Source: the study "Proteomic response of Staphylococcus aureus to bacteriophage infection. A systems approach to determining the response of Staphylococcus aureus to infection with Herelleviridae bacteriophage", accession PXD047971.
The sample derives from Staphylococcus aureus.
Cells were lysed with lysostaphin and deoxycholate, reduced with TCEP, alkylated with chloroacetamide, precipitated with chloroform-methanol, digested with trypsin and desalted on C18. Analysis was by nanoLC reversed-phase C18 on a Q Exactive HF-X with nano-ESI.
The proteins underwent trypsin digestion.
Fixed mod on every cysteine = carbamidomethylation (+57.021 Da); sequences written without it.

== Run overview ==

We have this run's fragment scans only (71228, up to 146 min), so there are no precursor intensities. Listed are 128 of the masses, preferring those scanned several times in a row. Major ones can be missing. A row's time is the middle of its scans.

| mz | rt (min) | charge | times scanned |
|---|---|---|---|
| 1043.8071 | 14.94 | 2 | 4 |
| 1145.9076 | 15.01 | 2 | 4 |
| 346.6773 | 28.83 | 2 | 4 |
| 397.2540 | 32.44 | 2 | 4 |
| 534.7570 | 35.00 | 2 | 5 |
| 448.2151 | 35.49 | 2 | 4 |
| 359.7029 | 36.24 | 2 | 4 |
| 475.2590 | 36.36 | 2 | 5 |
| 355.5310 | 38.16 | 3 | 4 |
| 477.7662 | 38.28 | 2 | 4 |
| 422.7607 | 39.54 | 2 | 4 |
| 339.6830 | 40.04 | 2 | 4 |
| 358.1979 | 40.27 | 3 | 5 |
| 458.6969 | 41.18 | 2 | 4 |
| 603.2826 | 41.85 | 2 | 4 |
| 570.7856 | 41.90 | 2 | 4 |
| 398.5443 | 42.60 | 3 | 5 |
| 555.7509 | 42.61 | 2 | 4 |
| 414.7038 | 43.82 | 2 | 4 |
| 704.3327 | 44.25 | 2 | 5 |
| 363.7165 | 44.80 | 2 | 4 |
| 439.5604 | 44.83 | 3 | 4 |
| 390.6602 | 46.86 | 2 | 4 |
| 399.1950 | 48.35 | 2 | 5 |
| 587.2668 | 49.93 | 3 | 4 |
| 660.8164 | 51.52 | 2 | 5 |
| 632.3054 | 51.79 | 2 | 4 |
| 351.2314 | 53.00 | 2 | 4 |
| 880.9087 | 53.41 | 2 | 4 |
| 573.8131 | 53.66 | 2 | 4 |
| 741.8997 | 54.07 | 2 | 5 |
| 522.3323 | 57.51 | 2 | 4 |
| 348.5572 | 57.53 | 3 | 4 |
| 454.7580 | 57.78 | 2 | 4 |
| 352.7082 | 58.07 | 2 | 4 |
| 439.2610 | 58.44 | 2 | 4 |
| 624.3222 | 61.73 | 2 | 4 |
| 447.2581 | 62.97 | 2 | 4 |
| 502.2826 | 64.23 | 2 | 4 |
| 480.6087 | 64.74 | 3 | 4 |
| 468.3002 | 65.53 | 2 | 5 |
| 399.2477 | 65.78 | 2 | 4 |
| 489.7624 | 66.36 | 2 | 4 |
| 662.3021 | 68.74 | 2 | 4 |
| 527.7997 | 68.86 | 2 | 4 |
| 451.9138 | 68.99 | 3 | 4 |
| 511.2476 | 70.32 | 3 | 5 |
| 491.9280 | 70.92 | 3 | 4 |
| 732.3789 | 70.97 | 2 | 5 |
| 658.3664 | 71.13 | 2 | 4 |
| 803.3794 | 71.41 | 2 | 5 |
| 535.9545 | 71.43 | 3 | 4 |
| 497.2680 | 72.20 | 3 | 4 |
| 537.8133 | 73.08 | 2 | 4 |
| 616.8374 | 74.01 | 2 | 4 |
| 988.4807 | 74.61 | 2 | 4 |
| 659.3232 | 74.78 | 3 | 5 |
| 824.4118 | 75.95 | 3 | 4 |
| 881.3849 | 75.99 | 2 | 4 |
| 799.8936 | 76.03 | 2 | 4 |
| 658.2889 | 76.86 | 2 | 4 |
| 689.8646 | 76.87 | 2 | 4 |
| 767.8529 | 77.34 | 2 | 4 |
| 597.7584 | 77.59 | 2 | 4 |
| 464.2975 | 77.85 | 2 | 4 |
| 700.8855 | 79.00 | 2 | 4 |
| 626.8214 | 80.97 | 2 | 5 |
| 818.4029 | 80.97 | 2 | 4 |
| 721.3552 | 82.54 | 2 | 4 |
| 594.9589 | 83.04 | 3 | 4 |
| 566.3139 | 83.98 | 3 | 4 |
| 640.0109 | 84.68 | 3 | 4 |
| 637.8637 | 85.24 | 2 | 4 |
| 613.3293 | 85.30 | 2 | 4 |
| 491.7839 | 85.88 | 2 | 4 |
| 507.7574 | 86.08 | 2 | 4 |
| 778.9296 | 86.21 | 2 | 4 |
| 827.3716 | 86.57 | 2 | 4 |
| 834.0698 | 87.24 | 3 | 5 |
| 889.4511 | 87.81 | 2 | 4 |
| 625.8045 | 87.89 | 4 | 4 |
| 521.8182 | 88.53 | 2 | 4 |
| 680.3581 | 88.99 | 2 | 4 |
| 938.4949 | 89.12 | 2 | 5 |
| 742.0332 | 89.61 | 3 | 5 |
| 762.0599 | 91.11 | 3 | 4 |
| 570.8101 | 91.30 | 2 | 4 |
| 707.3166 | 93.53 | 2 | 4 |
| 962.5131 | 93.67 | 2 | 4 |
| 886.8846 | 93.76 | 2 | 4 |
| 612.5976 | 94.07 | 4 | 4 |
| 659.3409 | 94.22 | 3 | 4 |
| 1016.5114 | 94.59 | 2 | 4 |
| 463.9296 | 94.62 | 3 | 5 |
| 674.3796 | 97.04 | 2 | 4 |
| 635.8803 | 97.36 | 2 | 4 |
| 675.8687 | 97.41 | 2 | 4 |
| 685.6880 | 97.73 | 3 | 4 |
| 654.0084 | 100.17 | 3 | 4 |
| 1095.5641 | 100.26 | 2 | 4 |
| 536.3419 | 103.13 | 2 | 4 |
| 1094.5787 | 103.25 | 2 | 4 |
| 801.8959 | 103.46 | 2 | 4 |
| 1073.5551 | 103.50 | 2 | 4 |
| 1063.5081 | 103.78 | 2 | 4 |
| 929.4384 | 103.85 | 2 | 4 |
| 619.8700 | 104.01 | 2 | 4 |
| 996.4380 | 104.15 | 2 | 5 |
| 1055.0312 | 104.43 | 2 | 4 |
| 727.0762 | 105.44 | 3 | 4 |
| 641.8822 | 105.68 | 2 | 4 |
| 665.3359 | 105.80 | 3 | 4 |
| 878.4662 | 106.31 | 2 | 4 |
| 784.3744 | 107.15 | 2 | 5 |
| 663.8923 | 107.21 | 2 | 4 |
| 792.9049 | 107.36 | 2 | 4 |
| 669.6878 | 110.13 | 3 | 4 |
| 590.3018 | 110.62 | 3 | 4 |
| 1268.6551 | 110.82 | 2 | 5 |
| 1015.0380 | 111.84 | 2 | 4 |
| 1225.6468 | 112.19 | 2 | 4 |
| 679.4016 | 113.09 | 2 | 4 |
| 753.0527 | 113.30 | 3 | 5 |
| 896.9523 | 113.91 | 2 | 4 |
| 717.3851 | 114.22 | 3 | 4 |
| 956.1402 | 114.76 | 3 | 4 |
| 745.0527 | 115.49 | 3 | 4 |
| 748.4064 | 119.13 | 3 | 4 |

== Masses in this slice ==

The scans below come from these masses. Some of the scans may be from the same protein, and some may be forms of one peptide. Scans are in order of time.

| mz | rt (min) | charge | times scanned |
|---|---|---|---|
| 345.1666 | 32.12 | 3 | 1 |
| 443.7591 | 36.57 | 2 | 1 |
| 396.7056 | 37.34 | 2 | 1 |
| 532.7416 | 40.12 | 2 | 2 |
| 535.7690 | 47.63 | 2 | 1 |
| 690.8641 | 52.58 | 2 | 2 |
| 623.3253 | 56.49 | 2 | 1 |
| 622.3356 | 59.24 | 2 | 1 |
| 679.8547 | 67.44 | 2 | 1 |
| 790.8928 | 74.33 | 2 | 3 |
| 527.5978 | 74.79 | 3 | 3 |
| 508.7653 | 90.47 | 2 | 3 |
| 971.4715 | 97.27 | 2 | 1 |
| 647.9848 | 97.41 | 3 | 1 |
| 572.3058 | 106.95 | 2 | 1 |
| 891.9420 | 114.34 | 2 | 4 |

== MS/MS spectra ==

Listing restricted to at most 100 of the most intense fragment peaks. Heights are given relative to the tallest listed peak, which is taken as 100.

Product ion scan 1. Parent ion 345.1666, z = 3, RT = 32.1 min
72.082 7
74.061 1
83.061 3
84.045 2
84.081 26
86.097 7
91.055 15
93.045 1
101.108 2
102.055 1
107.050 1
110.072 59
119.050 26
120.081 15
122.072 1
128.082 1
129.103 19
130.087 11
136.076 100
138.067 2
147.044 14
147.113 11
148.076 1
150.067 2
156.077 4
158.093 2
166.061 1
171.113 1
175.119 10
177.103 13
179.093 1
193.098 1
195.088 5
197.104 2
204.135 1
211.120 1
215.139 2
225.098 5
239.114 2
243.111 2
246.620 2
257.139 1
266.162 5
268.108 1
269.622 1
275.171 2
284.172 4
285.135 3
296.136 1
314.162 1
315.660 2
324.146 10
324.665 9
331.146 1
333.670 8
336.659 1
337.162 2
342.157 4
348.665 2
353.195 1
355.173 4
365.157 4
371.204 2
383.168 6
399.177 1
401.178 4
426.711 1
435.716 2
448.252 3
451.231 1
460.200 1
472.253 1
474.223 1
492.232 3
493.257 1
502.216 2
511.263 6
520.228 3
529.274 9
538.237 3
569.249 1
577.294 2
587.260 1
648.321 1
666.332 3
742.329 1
Peptide: YGFHGTSHK (almost certain, 99%)
Source protein: Acetate kinase (ackA, Q99TF2)
Marked peaks:
m/z 74.061: y1(2+)
m/z 84.081: immonium K-NH3
m/z 101.108: immonium K
m/z 110.072: immonium H
m/z 120.081: immonium F
m/z 129.103: y1-H2O
m/z 130.087: y1-NH3
m/z 136.076: immonium Y
m/z 147.113: y1
m/z 177.103: y3-H2O(2+)
m/z 193.098: a2
m/z 195.088: int HG
m/z 197.104: int SH-CO
m/z 225.098: int SH
m/z 257.139: int FH-CO
m/z 266.162: y2-H2O
m/z 284.172: y2
m/z 285.135: int FH
m/z 296.136: int HGT
m/z 324.665: y6-H2O(2+)
m/z 333.670: y6(2+)
m/z 342.157: int GFH
m/z 353.195: y3-H2O
m/z 371.204: y3
m/z 383.168: int HGTS
m/z 399.177: int GFHG
m/z 426.711: y8-H2O(2+)
m/z 435.716: y8(2+)
m/z 472.253: y4
m/z 511.263: y5-H2O
m/z 529.274: y5
m/z 648.321: y6-H2O
m/z 666.332: y6

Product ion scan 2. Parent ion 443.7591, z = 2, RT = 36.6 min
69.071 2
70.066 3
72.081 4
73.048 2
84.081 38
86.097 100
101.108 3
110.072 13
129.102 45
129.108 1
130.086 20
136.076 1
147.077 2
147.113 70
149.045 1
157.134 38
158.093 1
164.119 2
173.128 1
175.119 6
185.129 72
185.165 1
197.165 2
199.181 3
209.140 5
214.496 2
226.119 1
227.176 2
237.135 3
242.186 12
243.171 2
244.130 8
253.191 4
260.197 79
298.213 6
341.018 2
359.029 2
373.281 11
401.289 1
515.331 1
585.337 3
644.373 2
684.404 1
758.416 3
Peptide: unidentified

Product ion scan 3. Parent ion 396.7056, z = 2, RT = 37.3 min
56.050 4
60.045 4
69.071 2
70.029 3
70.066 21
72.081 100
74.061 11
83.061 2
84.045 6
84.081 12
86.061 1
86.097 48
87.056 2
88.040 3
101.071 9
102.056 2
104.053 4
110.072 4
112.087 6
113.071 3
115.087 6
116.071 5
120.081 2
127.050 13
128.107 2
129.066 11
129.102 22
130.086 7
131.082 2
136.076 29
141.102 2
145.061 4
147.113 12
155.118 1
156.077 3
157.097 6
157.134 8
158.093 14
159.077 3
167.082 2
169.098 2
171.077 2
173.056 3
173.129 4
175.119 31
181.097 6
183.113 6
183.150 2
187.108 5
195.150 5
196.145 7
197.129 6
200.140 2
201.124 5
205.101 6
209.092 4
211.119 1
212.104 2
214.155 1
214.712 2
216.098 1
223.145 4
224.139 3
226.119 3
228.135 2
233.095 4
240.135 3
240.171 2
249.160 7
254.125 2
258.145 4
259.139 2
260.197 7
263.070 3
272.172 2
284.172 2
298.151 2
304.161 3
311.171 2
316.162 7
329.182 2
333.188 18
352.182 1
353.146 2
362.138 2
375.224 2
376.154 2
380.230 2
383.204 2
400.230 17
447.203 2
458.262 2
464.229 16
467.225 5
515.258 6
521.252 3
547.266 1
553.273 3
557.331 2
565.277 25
Peptide: AGVTMGTR (highly likely, 95%)
Source protein: Acetate kinase (ackA, Q99TF2)
Marked peaks:
m/z 72.081: immonium V
m/z 74.061: immonium T
m/z 101.071: a2
m/z 104.053: immonium M
m/z 112.087: immonium R-NH3
m/z 129.066: b2
m/z 158.093: y1-NH3
m/z 175.119: y1
m/z 200.140: a3
m/z 228.135: b3
m/z 240.135: int GVT-H2O
m/z 258.145: int GVT
m/z 259.139: y2-NH3
m/z 311.171: b4-H2O
m/z 316.162: y3-NH3
m/z 329.182: b4
m/z 333.188: y3
m/z 352.182: y7-H2O(2+)
m/z 447.203: y4-NH3
m/z 464.229: y4
m/z 547.266: y5-H2O
m/z 565.277: y5

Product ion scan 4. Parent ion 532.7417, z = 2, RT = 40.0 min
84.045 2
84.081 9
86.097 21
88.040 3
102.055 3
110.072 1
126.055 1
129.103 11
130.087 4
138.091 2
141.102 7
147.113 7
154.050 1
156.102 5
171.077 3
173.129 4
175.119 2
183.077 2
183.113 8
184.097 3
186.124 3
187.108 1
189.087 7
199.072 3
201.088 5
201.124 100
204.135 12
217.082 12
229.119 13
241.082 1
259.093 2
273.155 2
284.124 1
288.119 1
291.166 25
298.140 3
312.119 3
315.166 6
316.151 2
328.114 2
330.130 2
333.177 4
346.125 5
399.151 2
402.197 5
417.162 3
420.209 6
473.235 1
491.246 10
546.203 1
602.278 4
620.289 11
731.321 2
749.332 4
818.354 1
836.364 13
Peptide: DLSEEAESGK (almost certain, 99%)
Source protein: Acetate kinase (ackA, Q99TF2)
Marked peaks:
m/z 84.045: immonium E-H2O
m/z 84.081: immonium K-NH3
m/z 86.097: immonium L/I
m/z 88.040: a1
m/z 102.055: immonium E
m/z 129.103: y1-H2O
m/z 130.087: y1-NH3
m/z 147.113: y1
m/z 183.077: int EA-H2O
m/z 186.124: y2-H2O
m/z 187.108: y2-NH3
m/z 189.087: int SE-CO
m/z 199.072: int SE-H2O
m/z 201.088: int EA
m/z 201.124: a2
m/z 204.135: y2
m/z 217.082: int SE
m/z 229.119: b2
m/z 241.082: int EE-H2O
m/z 259.093: int EE
m/z 273.155: y3-H2O
m/z 288.119: int AES
m/z 291.166: y3
m/z 298.140: b3-H2O
m/z 312.119: int EEA-H2O
m/z 316.151: b3
m/z 328.114: int SEE-H2O
m/z 330.130: int EEA
m/z 346.125: int SEE
m/z 402.197: y4-H2O
m/z 417.162: int SEEA
m/z 420.209: y4
m/z 473.235: y5-H2O
m/z 491.246: y5
m/z 602.278: y6-H2O
m/z 620.289: y6
m/z 731.321: y7-H2O
m/z 749.332: y7
m/z 818.354: y8-H2O
m/z 836.364: y8

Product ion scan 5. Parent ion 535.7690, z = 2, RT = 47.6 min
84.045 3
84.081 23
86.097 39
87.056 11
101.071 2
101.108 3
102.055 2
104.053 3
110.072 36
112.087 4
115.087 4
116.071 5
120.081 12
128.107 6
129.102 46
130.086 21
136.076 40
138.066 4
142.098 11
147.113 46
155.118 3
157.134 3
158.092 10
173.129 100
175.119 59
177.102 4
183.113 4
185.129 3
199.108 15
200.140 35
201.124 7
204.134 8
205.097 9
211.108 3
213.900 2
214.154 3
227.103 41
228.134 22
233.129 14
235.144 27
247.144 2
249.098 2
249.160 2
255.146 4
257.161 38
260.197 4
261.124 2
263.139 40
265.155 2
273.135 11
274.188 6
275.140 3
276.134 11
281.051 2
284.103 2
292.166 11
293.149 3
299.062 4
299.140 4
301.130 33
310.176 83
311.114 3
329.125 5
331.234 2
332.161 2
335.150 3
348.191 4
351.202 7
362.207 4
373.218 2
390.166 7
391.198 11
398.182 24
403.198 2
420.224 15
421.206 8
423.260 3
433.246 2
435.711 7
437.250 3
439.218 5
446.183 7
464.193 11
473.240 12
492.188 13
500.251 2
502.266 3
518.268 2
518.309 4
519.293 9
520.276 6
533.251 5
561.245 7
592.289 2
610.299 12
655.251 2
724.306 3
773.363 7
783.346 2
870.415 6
Peptide: SLPYHYYK (almost certain, 99%)
Source protein: Acetate kinase (ackA, Q99TF2)
Marked peaks:
m/z 84.081: immonium K-NH3
m/z 86.097: immonium L/I
m/z 101.108: immonium K
m/z 110.072: immonium H
m/z 129.102: y1-H2O
m/z 130.086: y1-NH3
m/z 136.076: immonium Y
m/z 147.113: y1
m/z 173.129: a2
m/z 183.113: b2-H2O
m/z 201.124: b2
m/z 292.166: y2-H2O
m/z 293.149: y2-NH3
m/z 310.176: y2
m/z 398.182: int PYH
m/z 435.711: y6(2+)
m/z 464.193: int YHY
m/z 473.240: y3
m/z 561.245: int PYHY
m/z 592.289: y4-H2O
m/z 610.299: y4
m/z 724.306: int PYHYY
m/z 773.363: y5
m/z 870.415: y6

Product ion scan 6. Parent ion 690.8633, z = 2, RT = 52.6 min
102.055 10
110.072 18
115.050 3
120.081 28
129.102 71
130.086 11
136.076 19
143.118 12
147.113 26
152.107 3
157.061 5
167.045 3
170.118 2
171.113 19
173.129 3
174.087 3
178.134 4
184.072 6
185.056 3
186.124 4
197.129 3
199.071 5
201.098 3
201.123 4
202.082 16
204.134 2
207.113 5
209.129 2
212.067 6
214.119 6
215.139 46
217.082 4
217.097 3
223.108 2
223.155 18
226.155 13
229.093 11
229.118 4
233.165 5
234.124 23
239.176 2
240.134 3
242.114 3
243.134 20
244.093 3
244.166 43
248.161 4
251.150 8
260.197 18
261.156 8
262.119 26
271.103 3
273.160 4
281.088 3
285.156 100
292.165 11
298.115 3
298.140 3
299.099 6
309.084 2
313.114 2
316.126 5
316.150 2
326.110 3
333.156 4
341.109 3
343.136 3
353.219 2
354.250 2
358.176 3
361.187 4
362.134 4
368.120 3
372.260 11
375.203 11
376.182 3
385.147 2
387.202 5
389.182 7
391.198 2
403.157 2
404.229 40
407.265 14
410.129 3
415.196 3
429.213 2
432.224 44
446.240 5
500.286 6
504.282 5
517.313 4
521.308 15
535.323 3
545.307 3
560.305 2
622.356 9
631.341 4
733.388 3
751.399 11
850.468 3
Peptide: HIGNGASIAAIDGGK (about even, 55%)
Source protein: Acetate kinase (ackA, Q99TF2), if the peptide is right
Marked peaks:
m/z 110.072: immonium H
m/z 129.102: y1-H2O
m/z 130.086: y1-NH3
m/z 147.113: y1
m/z 186.124: y2-H2O
m/z 204.134: y2
m/z 223.155: a2
m/z 251.150: b2
m/z 261.156: y3
m/z 358.176: y4-H2O
m/z 376.182: y4
m/z 560.305: y6
m/z 631.341: y7

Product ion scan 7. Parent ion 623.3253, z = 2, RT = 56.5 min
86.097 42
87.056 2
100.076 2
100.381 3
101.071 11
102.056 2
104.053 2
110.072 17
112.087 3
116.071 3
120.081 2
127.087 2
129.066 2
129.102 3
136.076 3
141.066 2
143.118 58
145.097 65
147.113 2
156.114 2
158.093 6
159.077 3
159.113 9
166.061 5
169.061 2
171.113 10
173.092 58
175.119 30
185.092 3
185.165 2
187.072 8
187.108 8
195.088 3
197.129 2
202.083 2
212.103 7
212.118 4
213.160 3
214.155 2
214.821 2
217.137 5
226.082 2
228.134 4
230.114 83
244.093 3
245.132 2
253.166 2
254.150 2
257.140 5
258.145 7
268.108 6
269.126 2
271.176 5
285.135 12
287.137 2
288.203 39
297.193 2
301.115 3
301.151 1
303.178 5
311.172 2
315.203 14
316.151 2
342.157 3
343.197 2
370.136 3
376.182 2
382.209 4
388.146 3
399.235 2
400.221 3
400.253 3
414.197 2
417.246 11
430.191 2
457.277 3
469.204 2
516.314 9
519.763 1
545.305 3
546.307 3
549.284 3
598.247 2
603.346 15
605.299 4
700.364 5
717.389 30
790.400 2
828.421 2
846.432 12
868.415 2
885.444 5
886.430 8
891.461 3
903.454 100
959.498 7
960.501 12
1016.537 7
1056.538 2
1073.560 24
Peptide: TAGIGENSVEIR (almost certain, 99%)
Source protein: Acetate kinase (ackA, Q99TF2)
Marked peaks:
m/z 86.097: immonium L/I
m/z 87.056: immonium N
m/z 101.071: int AG-CO
m/z 102.056: immonium E
m/z 112.087: immonium R-NH3
m/z 129.066: int AG
m/z 143.118: int GI-CO
m/z 145.097: a2
m/z 158.093: y1-NH3
m/z 159.077: int GE-CO
m/z 159.113: int SV-CO
m/z 169.061: int GE-H2O
m/z 171.113: int GI
m/z 173.092: b2
m/z 175.119: y1
m/z 187.072: int GE
m/z 187.108: int SV
m/z 202.083: int NS
m/z 212.103: b3-H2O
m/z 226.082: int EN-H2O
m/z 228.134: int GIG
m/z 230.114: b3
m/z 244.093: int EN
m/z 271.176: y2-NH3
m/z 288.203: y2
m/z 301.115: int GEN
m/z 301.151: int NSV
m/z 315.203: a4
m/z 316.151: int SVE
m/z 343.197: b4
m/z 382.209: b5-H2O
m/z 388.146: int GENS
m/z 399.235: y3-H2O
m/z 400.221: b5
m/z 414.197: int IGEN
m/z 417.246: y3
m/z 430.191: int ENSV
m/z 516.314: y4
m/z 603.346: y5
m/z 700.364: y6-NH3
m/z 717.389: y6
m/z 828.421: y7-H2O
m/z 846.432: y7
m/z 885.444: y8-H2O
m/z 886.430: y8-NH3
m/z 903.454: y8
m/z 1016.537: y9
m/z 1056.538: y10-NH3
m/z 1073.560: y10

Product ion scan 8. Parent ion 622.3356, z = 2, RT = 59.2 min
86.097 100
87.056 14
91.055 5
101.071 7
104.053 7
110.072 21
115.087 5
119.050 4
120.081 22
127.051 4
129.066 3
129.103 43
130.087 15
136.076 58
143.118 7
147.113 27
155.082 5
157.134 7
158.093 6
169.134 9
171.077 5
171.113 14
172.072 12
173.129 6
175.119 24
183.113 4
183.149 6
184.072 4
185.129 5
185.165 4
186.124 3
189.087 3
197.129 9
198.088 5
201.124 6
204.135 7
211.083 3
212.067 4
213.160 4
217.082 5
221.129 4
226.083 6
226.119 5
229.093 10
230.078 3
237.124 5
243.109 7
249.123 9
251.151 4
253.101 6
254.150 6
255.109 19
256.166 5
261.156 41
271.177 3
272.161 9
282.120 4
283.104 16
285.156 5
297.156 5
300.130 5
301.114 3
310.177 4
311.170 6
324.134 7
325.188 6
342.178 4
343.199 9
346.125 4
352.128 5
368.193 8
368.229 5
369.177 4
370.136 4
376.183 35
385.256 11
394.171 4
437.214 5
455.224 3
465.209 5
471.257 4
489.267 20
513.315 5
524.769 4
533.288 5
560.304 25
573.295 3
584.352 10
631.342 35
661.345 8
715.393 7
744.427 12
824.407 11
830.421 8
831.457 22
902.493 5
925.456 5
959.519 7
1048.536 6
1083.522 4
Peptide: IGNGASIAAIDGGK (almost certain, 99%)
Source protein: Acetate kinase (ackA, Q99TF2)
Marked peaks:
m/z 86.097: immonium L/I
m/z 87.056: immonium N
m/z 129.103: y1-H2O
m/z 130.087: y1-NH3
m/z 143.118: a2
m/z 147.113: y1
m/z 171.113: b2
m/z 186.124: y2-H2O
m/z 204.135: y2
m/z 229.093: int GNG
m/z 230.078: int DGG
m/z 243.109: int NGA
m/z 254.150: int ASI-H2O
m/z 256.166: int IAA
m/z 261.156: y3
m/z 272.161: int ASI
m/z 285.156: b3
m/z 300.130: int GNGA
m/z 342.178: b4
m/z 343.199: int ASIA
m/z 376.183: y4
m/z 471.257: y5-H2O
m/z 489.267: y5
m/z 560.304: y6
m/z 631.342: y7
m/z 744.427: y8
m/z 831.457: y9
m/z 902.493: y10
m/z 959.519: y11

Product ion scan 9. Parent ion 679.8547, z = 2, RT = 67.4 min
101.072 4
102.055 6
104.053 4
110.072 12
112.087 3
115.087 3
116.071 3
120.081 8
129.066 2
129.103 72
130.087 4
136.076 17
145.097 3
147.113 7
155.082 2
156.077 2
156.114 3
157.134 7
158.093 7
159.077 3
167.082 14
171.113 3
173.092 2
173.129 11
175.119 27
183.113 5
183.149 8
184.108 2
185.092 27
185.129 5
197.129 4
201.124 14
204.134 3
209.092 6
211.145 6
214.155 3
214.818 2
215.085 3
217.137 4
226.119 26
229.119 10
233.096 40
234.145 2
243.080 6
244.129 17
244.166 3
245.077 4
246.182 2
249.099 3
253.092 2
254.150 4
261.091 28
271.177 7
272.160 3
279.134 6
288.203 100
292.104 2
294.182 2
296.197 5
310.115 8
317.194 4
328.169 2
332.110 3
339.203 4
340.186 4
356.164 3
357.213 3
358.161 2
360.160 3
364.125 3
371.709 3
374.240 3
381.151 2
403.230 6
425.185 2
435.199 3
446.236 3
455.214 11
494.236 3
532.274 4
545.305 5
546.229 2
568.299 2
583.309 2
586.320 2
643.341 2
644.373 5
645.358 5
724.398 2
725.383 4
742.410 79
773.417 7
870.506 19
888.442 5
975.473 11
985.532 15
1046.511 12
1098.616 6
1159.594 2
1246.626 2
Peptide: EMLDKPIEDLR (almost certain, 99%)
Source protein: Acetate kinase (ackA, Q99TF2)
Marked peaks:
m/z 102.055: a1
m/z 104.053: immonium M
m/z 112.087: immonium R-NH3
m/z 158.093: y1-NH3
m/z 175.119: y1
m/z 183.149: int PI-CO
m/z 201.124: int LD-CO
m/z 211.145: int PI
m/z 229.119: int LD
m/z 233.096: a2
m/z 243.080: b2-H2O
m/z 244.129: int DK
m/z 245.077: int ED
m/z 261.091: b2
m/z 271.177: y2-NH3
m/z 288.203: y2
m/z 340.186: int PIE
m/z 356.164: b3-H2O
m/z 357.213: int LDK
m/z 358.161: int IED
m/z 360.160: int MLD
m/z 371.709: y6(2+)
m/z 403.230: y3
m/z 455.214: int PIED
m/z 532.274: y4
m/z 568.299: int PIEDL
m/z 645.358: y5
m/z 724.398: y6-H2O
m/z 725.383: y6-NH3
m/z 742.410: y6
m/z 870.506: y7
m/z 985.532: y8
m/z 1098.616: y9

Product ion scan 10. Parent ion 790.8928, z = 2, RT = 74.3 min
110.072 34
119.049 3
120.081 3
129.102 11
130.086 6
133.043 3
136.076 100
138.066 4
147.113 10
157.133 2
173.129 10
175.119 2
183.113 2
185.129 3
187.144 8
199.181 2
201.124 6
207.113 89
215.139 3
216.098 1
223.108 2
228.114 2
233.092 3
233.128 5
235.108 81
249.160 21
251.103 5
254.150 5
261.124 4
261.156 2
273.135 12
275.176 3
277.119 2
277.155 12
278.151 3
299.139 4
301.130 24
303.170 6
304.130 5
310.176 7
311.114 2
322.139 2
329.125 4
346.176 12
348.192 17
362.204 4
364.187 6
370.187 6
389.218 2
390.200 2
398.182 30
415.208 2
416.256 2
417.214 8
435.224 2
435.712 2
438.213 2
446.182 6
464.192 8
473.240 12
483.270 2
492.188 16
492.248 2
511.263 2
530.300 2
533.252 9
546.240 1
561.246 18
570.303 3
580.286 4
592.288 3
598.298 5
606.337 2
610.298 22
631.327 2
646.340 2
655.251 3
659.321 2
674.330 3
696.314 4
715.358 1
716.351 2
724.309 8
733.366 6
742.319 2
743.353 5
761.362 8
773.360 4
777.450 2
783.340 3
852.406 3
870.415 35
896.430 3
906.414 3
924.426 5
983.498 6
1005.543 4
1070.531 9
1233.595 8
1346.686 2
Against scan 5, the neutral mass is about 510.25 Da heavier. Shared peaks include that scan's y1, y2, y3, y4, y5, y6 and y6(2+).
Peptide: AYLYSLPYHYYK (almost certain, 99%)
Source protein: Acetate kinase (ackA, Q99TF2)
Marked peaks:
m/z 110.072: immonium H
m/z 129.102: y1-H2O
m/z 130.086: y1-NH3
m/z 136.076: immonium Y
m/z 147.113: y1
m/z 173.129: int SL-CO
m/z 183.113: int SL-H2O
m/z 201.124: int SL
m/z 207.113: a2
m/z 223.108: int YS-CO
m/z 233.092: int YS-H2O
m/z 233.128: int PY-CO
m/z 235.108: b2
m/z 249.160: int YL-CO
m/z 251.103: int YS
m/z 261.124: int PY
m/z 273.135: int YH-CO
m/z 277.155: int YL
m/z 301.130: int YH
m/z 310.176: y2
m/z 346.176: int LYS-H2O
m/z 348.192: b3
m/z 364.187: int LYS
m/z 398.182: int PYH
m/z 435.712: y6(2+)
m/z 464.192: int YHY
m/z 473.240: y3
m/z 511.263: int LPYH
m/z 561.246: int PYHY
m/z 592.288: y4-H2O
m/z 610.298: y4
m/z 724.309: int PYHYY
m/z 773.360: y5
m/z 870.415: y6
m/z 983.498: y7
m/z 1070.531: y8
m/z 1233.595: y9
m/z 1346.686: y10

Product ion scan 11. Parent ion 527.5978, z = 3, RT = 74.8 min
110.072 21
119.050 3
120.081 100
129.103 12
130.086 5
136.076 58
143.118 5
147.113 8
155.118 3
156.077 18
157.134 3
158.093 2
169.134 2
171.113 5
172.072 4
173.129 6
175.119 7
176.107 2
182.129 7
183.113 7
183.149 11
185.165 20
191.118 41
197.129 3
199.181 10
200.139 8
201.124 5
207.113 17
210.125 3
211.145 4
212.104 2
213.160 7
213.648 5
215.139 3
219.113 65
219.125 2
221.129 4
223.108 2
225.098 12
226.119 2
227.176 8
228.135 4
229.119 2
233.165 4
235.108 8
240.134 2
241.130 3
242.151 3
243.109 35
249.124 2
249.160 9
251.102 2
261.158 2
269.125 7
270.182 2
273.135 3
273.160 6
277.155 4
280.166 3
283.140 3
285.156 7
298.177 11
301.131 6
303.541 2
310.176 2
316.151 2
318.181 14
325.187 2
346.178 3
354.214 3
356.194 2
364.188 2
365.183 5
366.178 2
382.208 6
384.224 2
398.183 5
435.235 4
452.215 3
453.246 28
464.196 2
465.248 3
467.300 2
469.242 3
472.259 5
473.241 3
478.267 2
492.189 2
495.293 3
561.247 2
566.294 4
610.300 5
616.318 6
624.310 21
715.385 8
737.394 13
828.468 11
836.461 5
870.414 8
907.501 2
Same neutral mass as scan 10, at another charge and at about the same time. Recurring here: scan 10's b2, y1, y2, y3, y4 and y6.
Peptide: AYLYSLPYHYYK (almost certain, 99%)
Source protein: Acetate kinase (ackA, Q99TF2)
Marked peaks:
m/z 110.072: immonium H
m/z 129.103: y1-H2O
m/z 130.086: y1-NH3
m/z 136.076: immonium Y
m/z 147.113: y1
m/z 207.113: a2
m/z 235.108: b2
m/z 310.176: y2
m/z 473.241: y3
m/z 610.300: y4
m/z 870.414: y6

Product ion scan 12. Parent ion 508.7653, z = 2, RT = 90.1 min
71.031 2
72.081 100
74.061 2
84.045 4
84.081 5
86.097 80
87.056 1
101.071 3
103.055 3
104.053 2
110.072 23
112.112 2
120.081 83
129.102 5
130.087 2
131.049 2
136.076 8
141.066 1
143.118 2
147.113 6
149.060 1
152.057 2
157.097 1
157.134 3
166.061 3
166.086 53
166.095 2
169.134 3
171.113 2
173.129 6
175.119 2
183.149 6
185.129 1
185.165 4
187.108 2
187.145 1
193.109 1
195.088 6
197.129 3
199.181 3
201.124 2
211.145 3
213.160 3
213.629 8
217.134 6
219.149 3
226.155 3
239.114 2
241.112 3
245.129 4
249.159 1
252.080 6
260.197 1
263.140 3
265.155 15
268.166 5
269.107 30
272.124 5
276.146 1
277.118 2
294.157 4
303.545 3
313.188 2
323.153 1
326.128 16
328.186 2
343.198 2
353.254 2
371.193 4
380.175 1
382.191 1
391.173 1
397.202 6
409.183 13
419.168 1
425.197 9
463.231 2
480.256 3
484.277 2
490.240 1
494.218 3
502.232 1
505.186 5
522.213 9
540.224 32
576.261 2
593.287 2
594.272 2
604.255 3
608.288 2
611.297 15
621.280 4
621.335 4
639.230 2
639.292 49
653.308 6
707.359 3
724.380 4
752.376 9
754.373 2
Peptide: MHGVDVIVF (almost certain, 99%)
Source protein: Acetate kinase (ackA, Q99TF2)
Marked peaks:
m/z 72.081: immonium V
m/z 86.097: immonium L/I
m/z 104.053: immonium M
m/z 110.072: immonium H
m/z 120.081: immonium F
m/z 129.102: int GV-CO
m/z 157.097: int GV
m/z 166.086: y1
m/z 185.165: int VI-CO
m/z 195.088: int HG
m/z 213.160: int VI
m/z 241.112: a2
m/z 265.155: y2
m/z 269.107: b2
m/z 272.124: int GVD
m/z 294.157: int HGV
m/z 326.128: b3
m/z 328.186: int DVI
m/z 371.193: int GVDV
m/z 397.202: a4
m/z 409.183: int HGVD
m/z 425.197: b4
m/z 522.213: b5-H2O
m/z 540.224: b5
m/z 611.297: a6
m/z 621.280: b6-H2O
m/z 639.292: b6
m/z 724.380: a7
m/z 752.376: b7

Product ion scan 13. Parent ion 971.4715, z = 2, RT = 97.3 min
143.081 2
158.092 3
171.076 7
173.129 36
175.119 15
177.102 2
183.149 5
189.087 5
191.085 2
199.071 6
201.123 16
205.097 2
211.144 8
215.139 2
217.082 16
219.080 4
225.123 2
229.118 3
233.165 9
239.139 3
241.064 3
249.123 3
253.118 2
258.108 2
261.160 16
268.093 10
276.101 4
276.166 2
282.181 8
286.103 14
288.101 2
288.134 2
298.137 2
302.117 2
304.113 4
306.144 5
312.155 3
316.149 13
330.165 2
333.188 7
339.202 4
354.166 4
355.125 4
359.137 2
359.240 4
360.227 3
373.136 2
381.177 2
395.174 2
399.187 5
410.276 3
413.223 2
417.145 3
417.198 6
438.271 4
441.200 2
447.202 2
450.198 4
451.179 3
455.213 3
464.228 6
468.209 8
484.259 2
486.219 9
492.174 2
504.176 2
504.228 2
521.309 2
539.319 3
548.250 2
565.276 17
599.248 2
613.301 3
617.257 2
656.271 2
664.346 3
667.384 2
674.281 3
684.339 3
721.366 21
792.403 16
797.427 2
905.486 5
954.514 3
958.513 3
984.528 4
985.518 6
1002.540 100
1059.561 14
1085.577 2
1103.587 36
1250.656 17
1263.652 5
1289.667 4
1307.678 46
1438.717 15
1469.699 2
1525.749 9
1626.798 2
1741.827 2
Compared with scan 3, the neutral mass is about 1149.53 Da heavier. Recurring here: that scan's y1, y3, y4 and y5.
Peptide: SIDTSMGFTPLAGVTMGTR (almost certain, 99%)
Source protein: Acetate kinase (ackA, Q99TF2)
Marked peaks:
m/z 158.092: y1-NH3
m/z 171.076: int TS-H2O
m/z 173.129: a2
m/z 175.119: y1
m/z 177.102: int GF-CO
m/z 183.149: int PL-CO
m/z 189.087: int TS
m/z 191.085: int SM-CO
m/z 199.071: int DT-H2O
m/z 201.123: b2
m/z 205.097: int GF
m/z 211.144: int PL
m/z 217.082: int DT
m/z 219.080: int SM
m/z 229.118: int ID
m/z 249.123: int FT
m/z 276.101: int SMG
m/z 276.166: y2
m/z 282.181: int PLA
m/z 286.103: int DTS-H2O
m/z 288.134: int GFT-H2O
m/z 298.137: b3-H2O
m/z 304.113: int DTS
m/z 306.144: int GFT
m/z 312.155: int IDT-H2O
m/z 316.149: b3
m/z 330.165: int IDT
m/z 333.188: y3
m/z 339.202: int PLAG
m/z 399.187: b4-H2O
m/z 417.198: b4
m/z 438.271: int PLAGV
m/z 447.202: y4-NH3
m/z 464.228: y4
m/z 486.219: b5-H2O
m/z 504.228: b5
m/z 539.319: int PLAGVT
m/z 548.250: y5-NH3
m/z 565.276: y5
m/z 617.257: b6-H2O
m/z 664.346: y6
m/z 674.281: b7-H2O
m/z 721.366: y7
m/z 792.403: y8
m/z 905.486: y9
m/z 984.528: y10-H2O
m/z 985.518: y10-NH3
m/z 1002.540: y10
m/z 1085.577: y11-H2O
m/z 1103.587: y11
m/z 1250.656: y12
m/z 1289.667: y13-H2O
m/z 1307.678: y13
m/z 1438.717: y14
m/z 1525.749: y15
m/z 1626.798: y16
m/z 1741.827: y17

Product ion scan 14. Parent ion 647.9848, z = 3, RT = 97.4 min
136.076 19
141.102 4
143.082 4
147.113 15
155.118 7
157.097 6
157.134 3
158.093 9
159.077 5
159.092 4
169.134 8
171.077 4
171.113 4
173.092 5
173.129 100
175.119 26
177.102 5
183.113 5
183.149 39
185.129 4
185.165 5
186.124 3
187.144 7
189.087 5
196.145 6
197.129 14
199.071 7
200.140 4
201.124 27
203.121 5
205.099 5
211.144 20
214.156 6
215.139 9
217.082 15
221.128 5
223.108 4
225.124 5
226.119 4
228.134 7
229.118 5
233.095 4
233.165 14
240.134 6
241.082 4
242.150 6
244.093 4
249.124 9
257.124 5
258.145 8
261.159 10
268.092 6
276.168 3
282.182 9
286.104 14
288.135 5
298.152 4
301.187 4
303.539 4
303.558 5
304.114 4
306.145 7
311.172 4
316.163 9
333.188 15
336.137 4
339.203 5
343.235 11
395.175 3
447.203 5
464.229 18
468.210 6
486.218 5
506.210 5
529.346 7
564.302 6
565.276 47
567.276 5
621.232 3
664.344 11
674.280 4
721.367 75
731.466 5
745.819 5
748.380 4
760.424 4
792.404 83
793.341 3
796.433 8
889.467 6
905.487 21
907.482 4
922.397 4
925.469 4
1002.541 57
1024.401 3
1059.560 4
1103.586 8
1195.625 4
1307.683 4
Same neutral mass as scan 13, at another charge and at about the same time. Recurring here: scan 13's y5, y6, y7, y8, y9, y10, y11 and y13.
Peptide: SIDTSMGFTPLAGVTMGTR (almost certain, 99%)
Source protein: Acetate kinase (ackA, Q99TF2)
Marked peaks:
m/z 157.097: int GV
m/z 157.134: int LA-CO
m/z 158.093: y1-NH3
m/z 159.077: int GT
m/z 171.077: int TS-H2O
m/z 173.129: a2
m/z 175.119: y1
m/z 177.102: int GF-CO
m/z 183.113: b2-H2O
m/z 183.149: int PL-CO
m/z 185.129: int LA
m/z 189.087: int TS
m/z 199.071: int DT-H2O
m/z 201.124: b2
m/z 205.099: int GF
m/z 211.144: int PL
m/z 217.082: int DT
m/z 221.128: int FT-CO
m/z 228.134: int AGV
m/z 229.118: int ID
m/z 233.095: int TM
m/z 240.134: int GVT-H2O
m/z 242.150: int LAG
m/z 249.124: int FT
m/z 258.145: int GVT
m/z 276.168: y2
m/z 282.182: int PLA
m/z 286.104: int DTS-H2O
m/z 288.135: int GFT-H2O
m/z 304.114: int DTS
m/z 306.145: int GFT
m/z 316.163: y3-NH3
m/z 333.188: y3
m/z 336.137: int MGF
m/z 339.203: int PLAG
m/z 447.203: y4-NH3
m/z 464.229: y4
m/z 486.218: b5-H2O
m/z 565.276: y5
m/z 664.344: y6
m/z 674.280: b7-H2O
m/z 721.367: y7
m/z 792.404: y8
m/z 905.487: y9
m/z 922.397: b9-H2O
m/z 1002.541: y10
m/z 1103.586: y11
m/z 1307.683: y13

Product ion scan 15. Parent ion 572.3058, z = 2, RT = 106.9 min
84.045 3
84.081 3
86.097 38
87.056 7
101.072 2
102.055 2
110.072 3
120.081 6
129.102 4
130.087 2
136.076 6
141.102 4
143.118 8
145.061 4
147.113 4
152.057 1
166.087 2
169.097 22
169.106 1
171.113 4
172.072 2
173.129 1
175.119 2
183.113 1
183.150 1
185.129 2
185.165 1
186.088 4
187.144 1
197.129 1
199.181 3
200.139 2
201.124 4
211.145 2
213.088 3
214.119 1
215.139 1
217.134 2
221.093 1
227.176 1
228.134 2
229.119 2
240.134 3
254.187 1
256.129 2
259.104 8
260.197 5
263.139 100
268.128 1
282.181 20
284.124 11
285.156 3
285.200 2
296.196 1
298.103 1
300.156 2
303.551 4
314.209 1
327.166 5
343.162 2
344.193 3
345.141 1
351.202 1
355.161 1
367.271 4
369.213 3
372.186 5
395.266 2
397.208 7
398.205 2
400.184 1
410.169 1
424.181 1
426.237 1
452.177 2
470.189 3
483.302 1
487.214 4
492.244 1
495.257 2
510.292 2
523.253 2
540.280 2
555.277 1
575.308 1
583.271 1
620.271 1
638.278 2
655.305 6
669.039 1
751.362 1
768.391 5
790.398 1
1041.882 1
Peptide: SGNIDPALIPF (highly likely, 85%); or SGNLDPALIPF (less likely, 15%)
The sequence fits with Ile and with Leu.
Source protein: Acetate kinase (ackA, Q99TF2)
Marked peaks (top candidate):
m/z 86.097: immonium L/I
m/z 87.056: immonium N
m/z 120.081: immonium F
m/z 141.102: int PA-CO
m/z 145.061: b2
m/z 166.087: y1
m/z 169.097: int PA
m/z 172.072: int GN
m/z 183.150: int IP-CO
m/z 185.129: int AL
m/z 199.181: int LI-CO
m/z 200.139: int NI-CO
m/z 201.124: int ID-CO
m/z 211.145: int IP
m/z 213.088: int DP
m/z 227.176: int LI
m/z 228.134: int NI
m/z 229.119: int ID
m/z 259.104: b3
m/z 263.139: y2
m/z 282.181: int PAL
m/z 284.124: int DPA
m/z 285.156: int GNI
m/z 343.162: int NID
m/z 344.193: a4
m/z 355.161: b4-NH3
m/z 372.186: b4
m/z 395.266: int PALI
m/z 397.208: int IDPA
m/z 400.184: int GNID
m/z 470.189: b5-NH3
m/z 487.214: b5
m/z 638.278: b7-NH3
m/z 655.305: b7
m/z 751.362: b8-NH3
m/z 768.391: b8

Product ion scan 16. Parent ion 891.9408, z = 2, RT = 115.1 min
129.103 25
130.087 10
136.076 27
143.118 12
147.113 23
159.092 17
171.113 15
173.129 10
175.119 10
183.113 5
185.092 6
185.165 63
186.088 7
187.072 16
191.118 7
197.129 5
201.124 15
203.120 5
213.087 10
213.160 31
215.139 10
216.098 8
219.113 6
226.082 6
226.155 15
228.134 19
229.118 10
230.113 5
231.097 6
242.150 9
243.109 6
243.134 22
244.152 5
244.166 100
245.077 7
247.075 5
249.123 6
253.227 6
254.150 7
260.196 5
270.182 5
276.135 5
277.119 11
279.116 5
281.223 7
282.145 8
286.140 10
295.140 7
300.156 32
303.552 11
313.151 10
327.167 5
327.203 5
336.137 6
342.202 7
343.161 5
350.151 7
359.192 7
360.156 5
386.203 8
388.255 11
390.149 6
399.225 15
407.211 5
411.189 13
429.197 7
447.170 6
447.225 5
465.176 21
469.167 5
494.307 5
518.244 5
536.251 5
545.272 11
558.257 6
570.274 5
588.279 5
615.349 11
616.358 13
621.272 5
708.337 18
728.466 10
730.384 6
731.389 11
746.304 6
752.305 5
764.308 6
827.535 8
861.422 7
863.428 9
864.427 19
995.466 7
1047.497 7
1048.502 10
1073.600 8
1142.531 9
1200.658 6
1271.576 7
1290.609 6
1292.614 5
Peptide: VLEGLEFMGVYWDPK (almost certain, 99%)
Source protein: Acetate kinase (ackA, Q99TF2)
Marked peaks:
m/z 129.103: y1-H2O
m/z 130.087: y1-NH3
m/z 136.076: immonium Y
m/z 147.113: y1
m/z 159.092: immonium W
m/z 185.165: a2
m/z 213.160: b2
m/z 226.155: y2-H2O
m/z 244.166: y2
m/z 282.145: int LEG-H2O
m/z 300.156: int LEG
m/z 336.137: int FMG
m/z 342.202: b3
m/z 359.192: y3
m/z 399.225: b4
m/z 429.197: int EGLE
m/z 447.225: int GLEF
m/z 465.176: int YWD
m/z 545.272: y4
m/z 708.337: y5
m/z 864.427: y7
m/z 995.466: y8
m/z 1142.531: y9
m/z 1271.576: y10

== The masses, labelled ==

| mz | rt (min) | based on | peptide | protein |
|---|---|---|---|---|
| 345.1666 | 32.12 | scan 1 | YGFHGTSHK | ackA |
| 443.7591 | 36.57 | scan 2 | unknown | - |
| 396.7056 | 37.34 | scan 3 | AGVTMGTR | ackA |
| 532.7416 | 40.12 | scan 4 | DLSEEAESGK | ackA |
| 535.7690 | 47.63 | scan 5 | SLPYHYYK | ackA |
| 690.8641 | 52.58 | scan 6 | HIGNGASIAAIDGGK (uncertain) | ackA, if the peptide is right |
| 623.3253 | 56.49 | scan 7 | TAGIGENSVEIR | ackA |
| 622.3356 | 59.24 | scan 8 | IGNGASIAAIDGGK | ackA |
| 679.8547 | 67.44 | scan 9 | EMLDKPIEDLR | ackA |
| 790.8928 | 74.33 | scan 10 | AYLYSLPYHYYK | ackA |
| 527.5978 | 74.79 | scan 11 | AYLYSLPYHYYK | ackA |
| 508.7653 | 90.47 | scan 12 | MHGVDVIVF | ackA |
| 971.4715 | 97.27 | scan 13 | SIDTSMGFTPLAGVTMGTR | ackA |
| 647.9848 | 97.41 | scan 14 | SIDTSMGFTPLAGVTMGTR | ackA |
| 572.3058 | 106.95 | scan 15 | SGNIDPALIPF | ackA |
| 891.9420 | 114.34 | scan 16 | VLEGLEFMGVYWDPK | ackA |

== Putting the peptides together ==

- Scans 1, 3, 4, 5, 7, 8, 9, 10, 11, 12, 13, 14, 15 and 16: 12 peptides of Acetate kinase (ackA, Q99TF2). These scans cover residues 158-169, 176-184, 192-202, 208-251, 285-294, 319-339 and 342-356 of its 400 residues. Scan 6 may belong here too.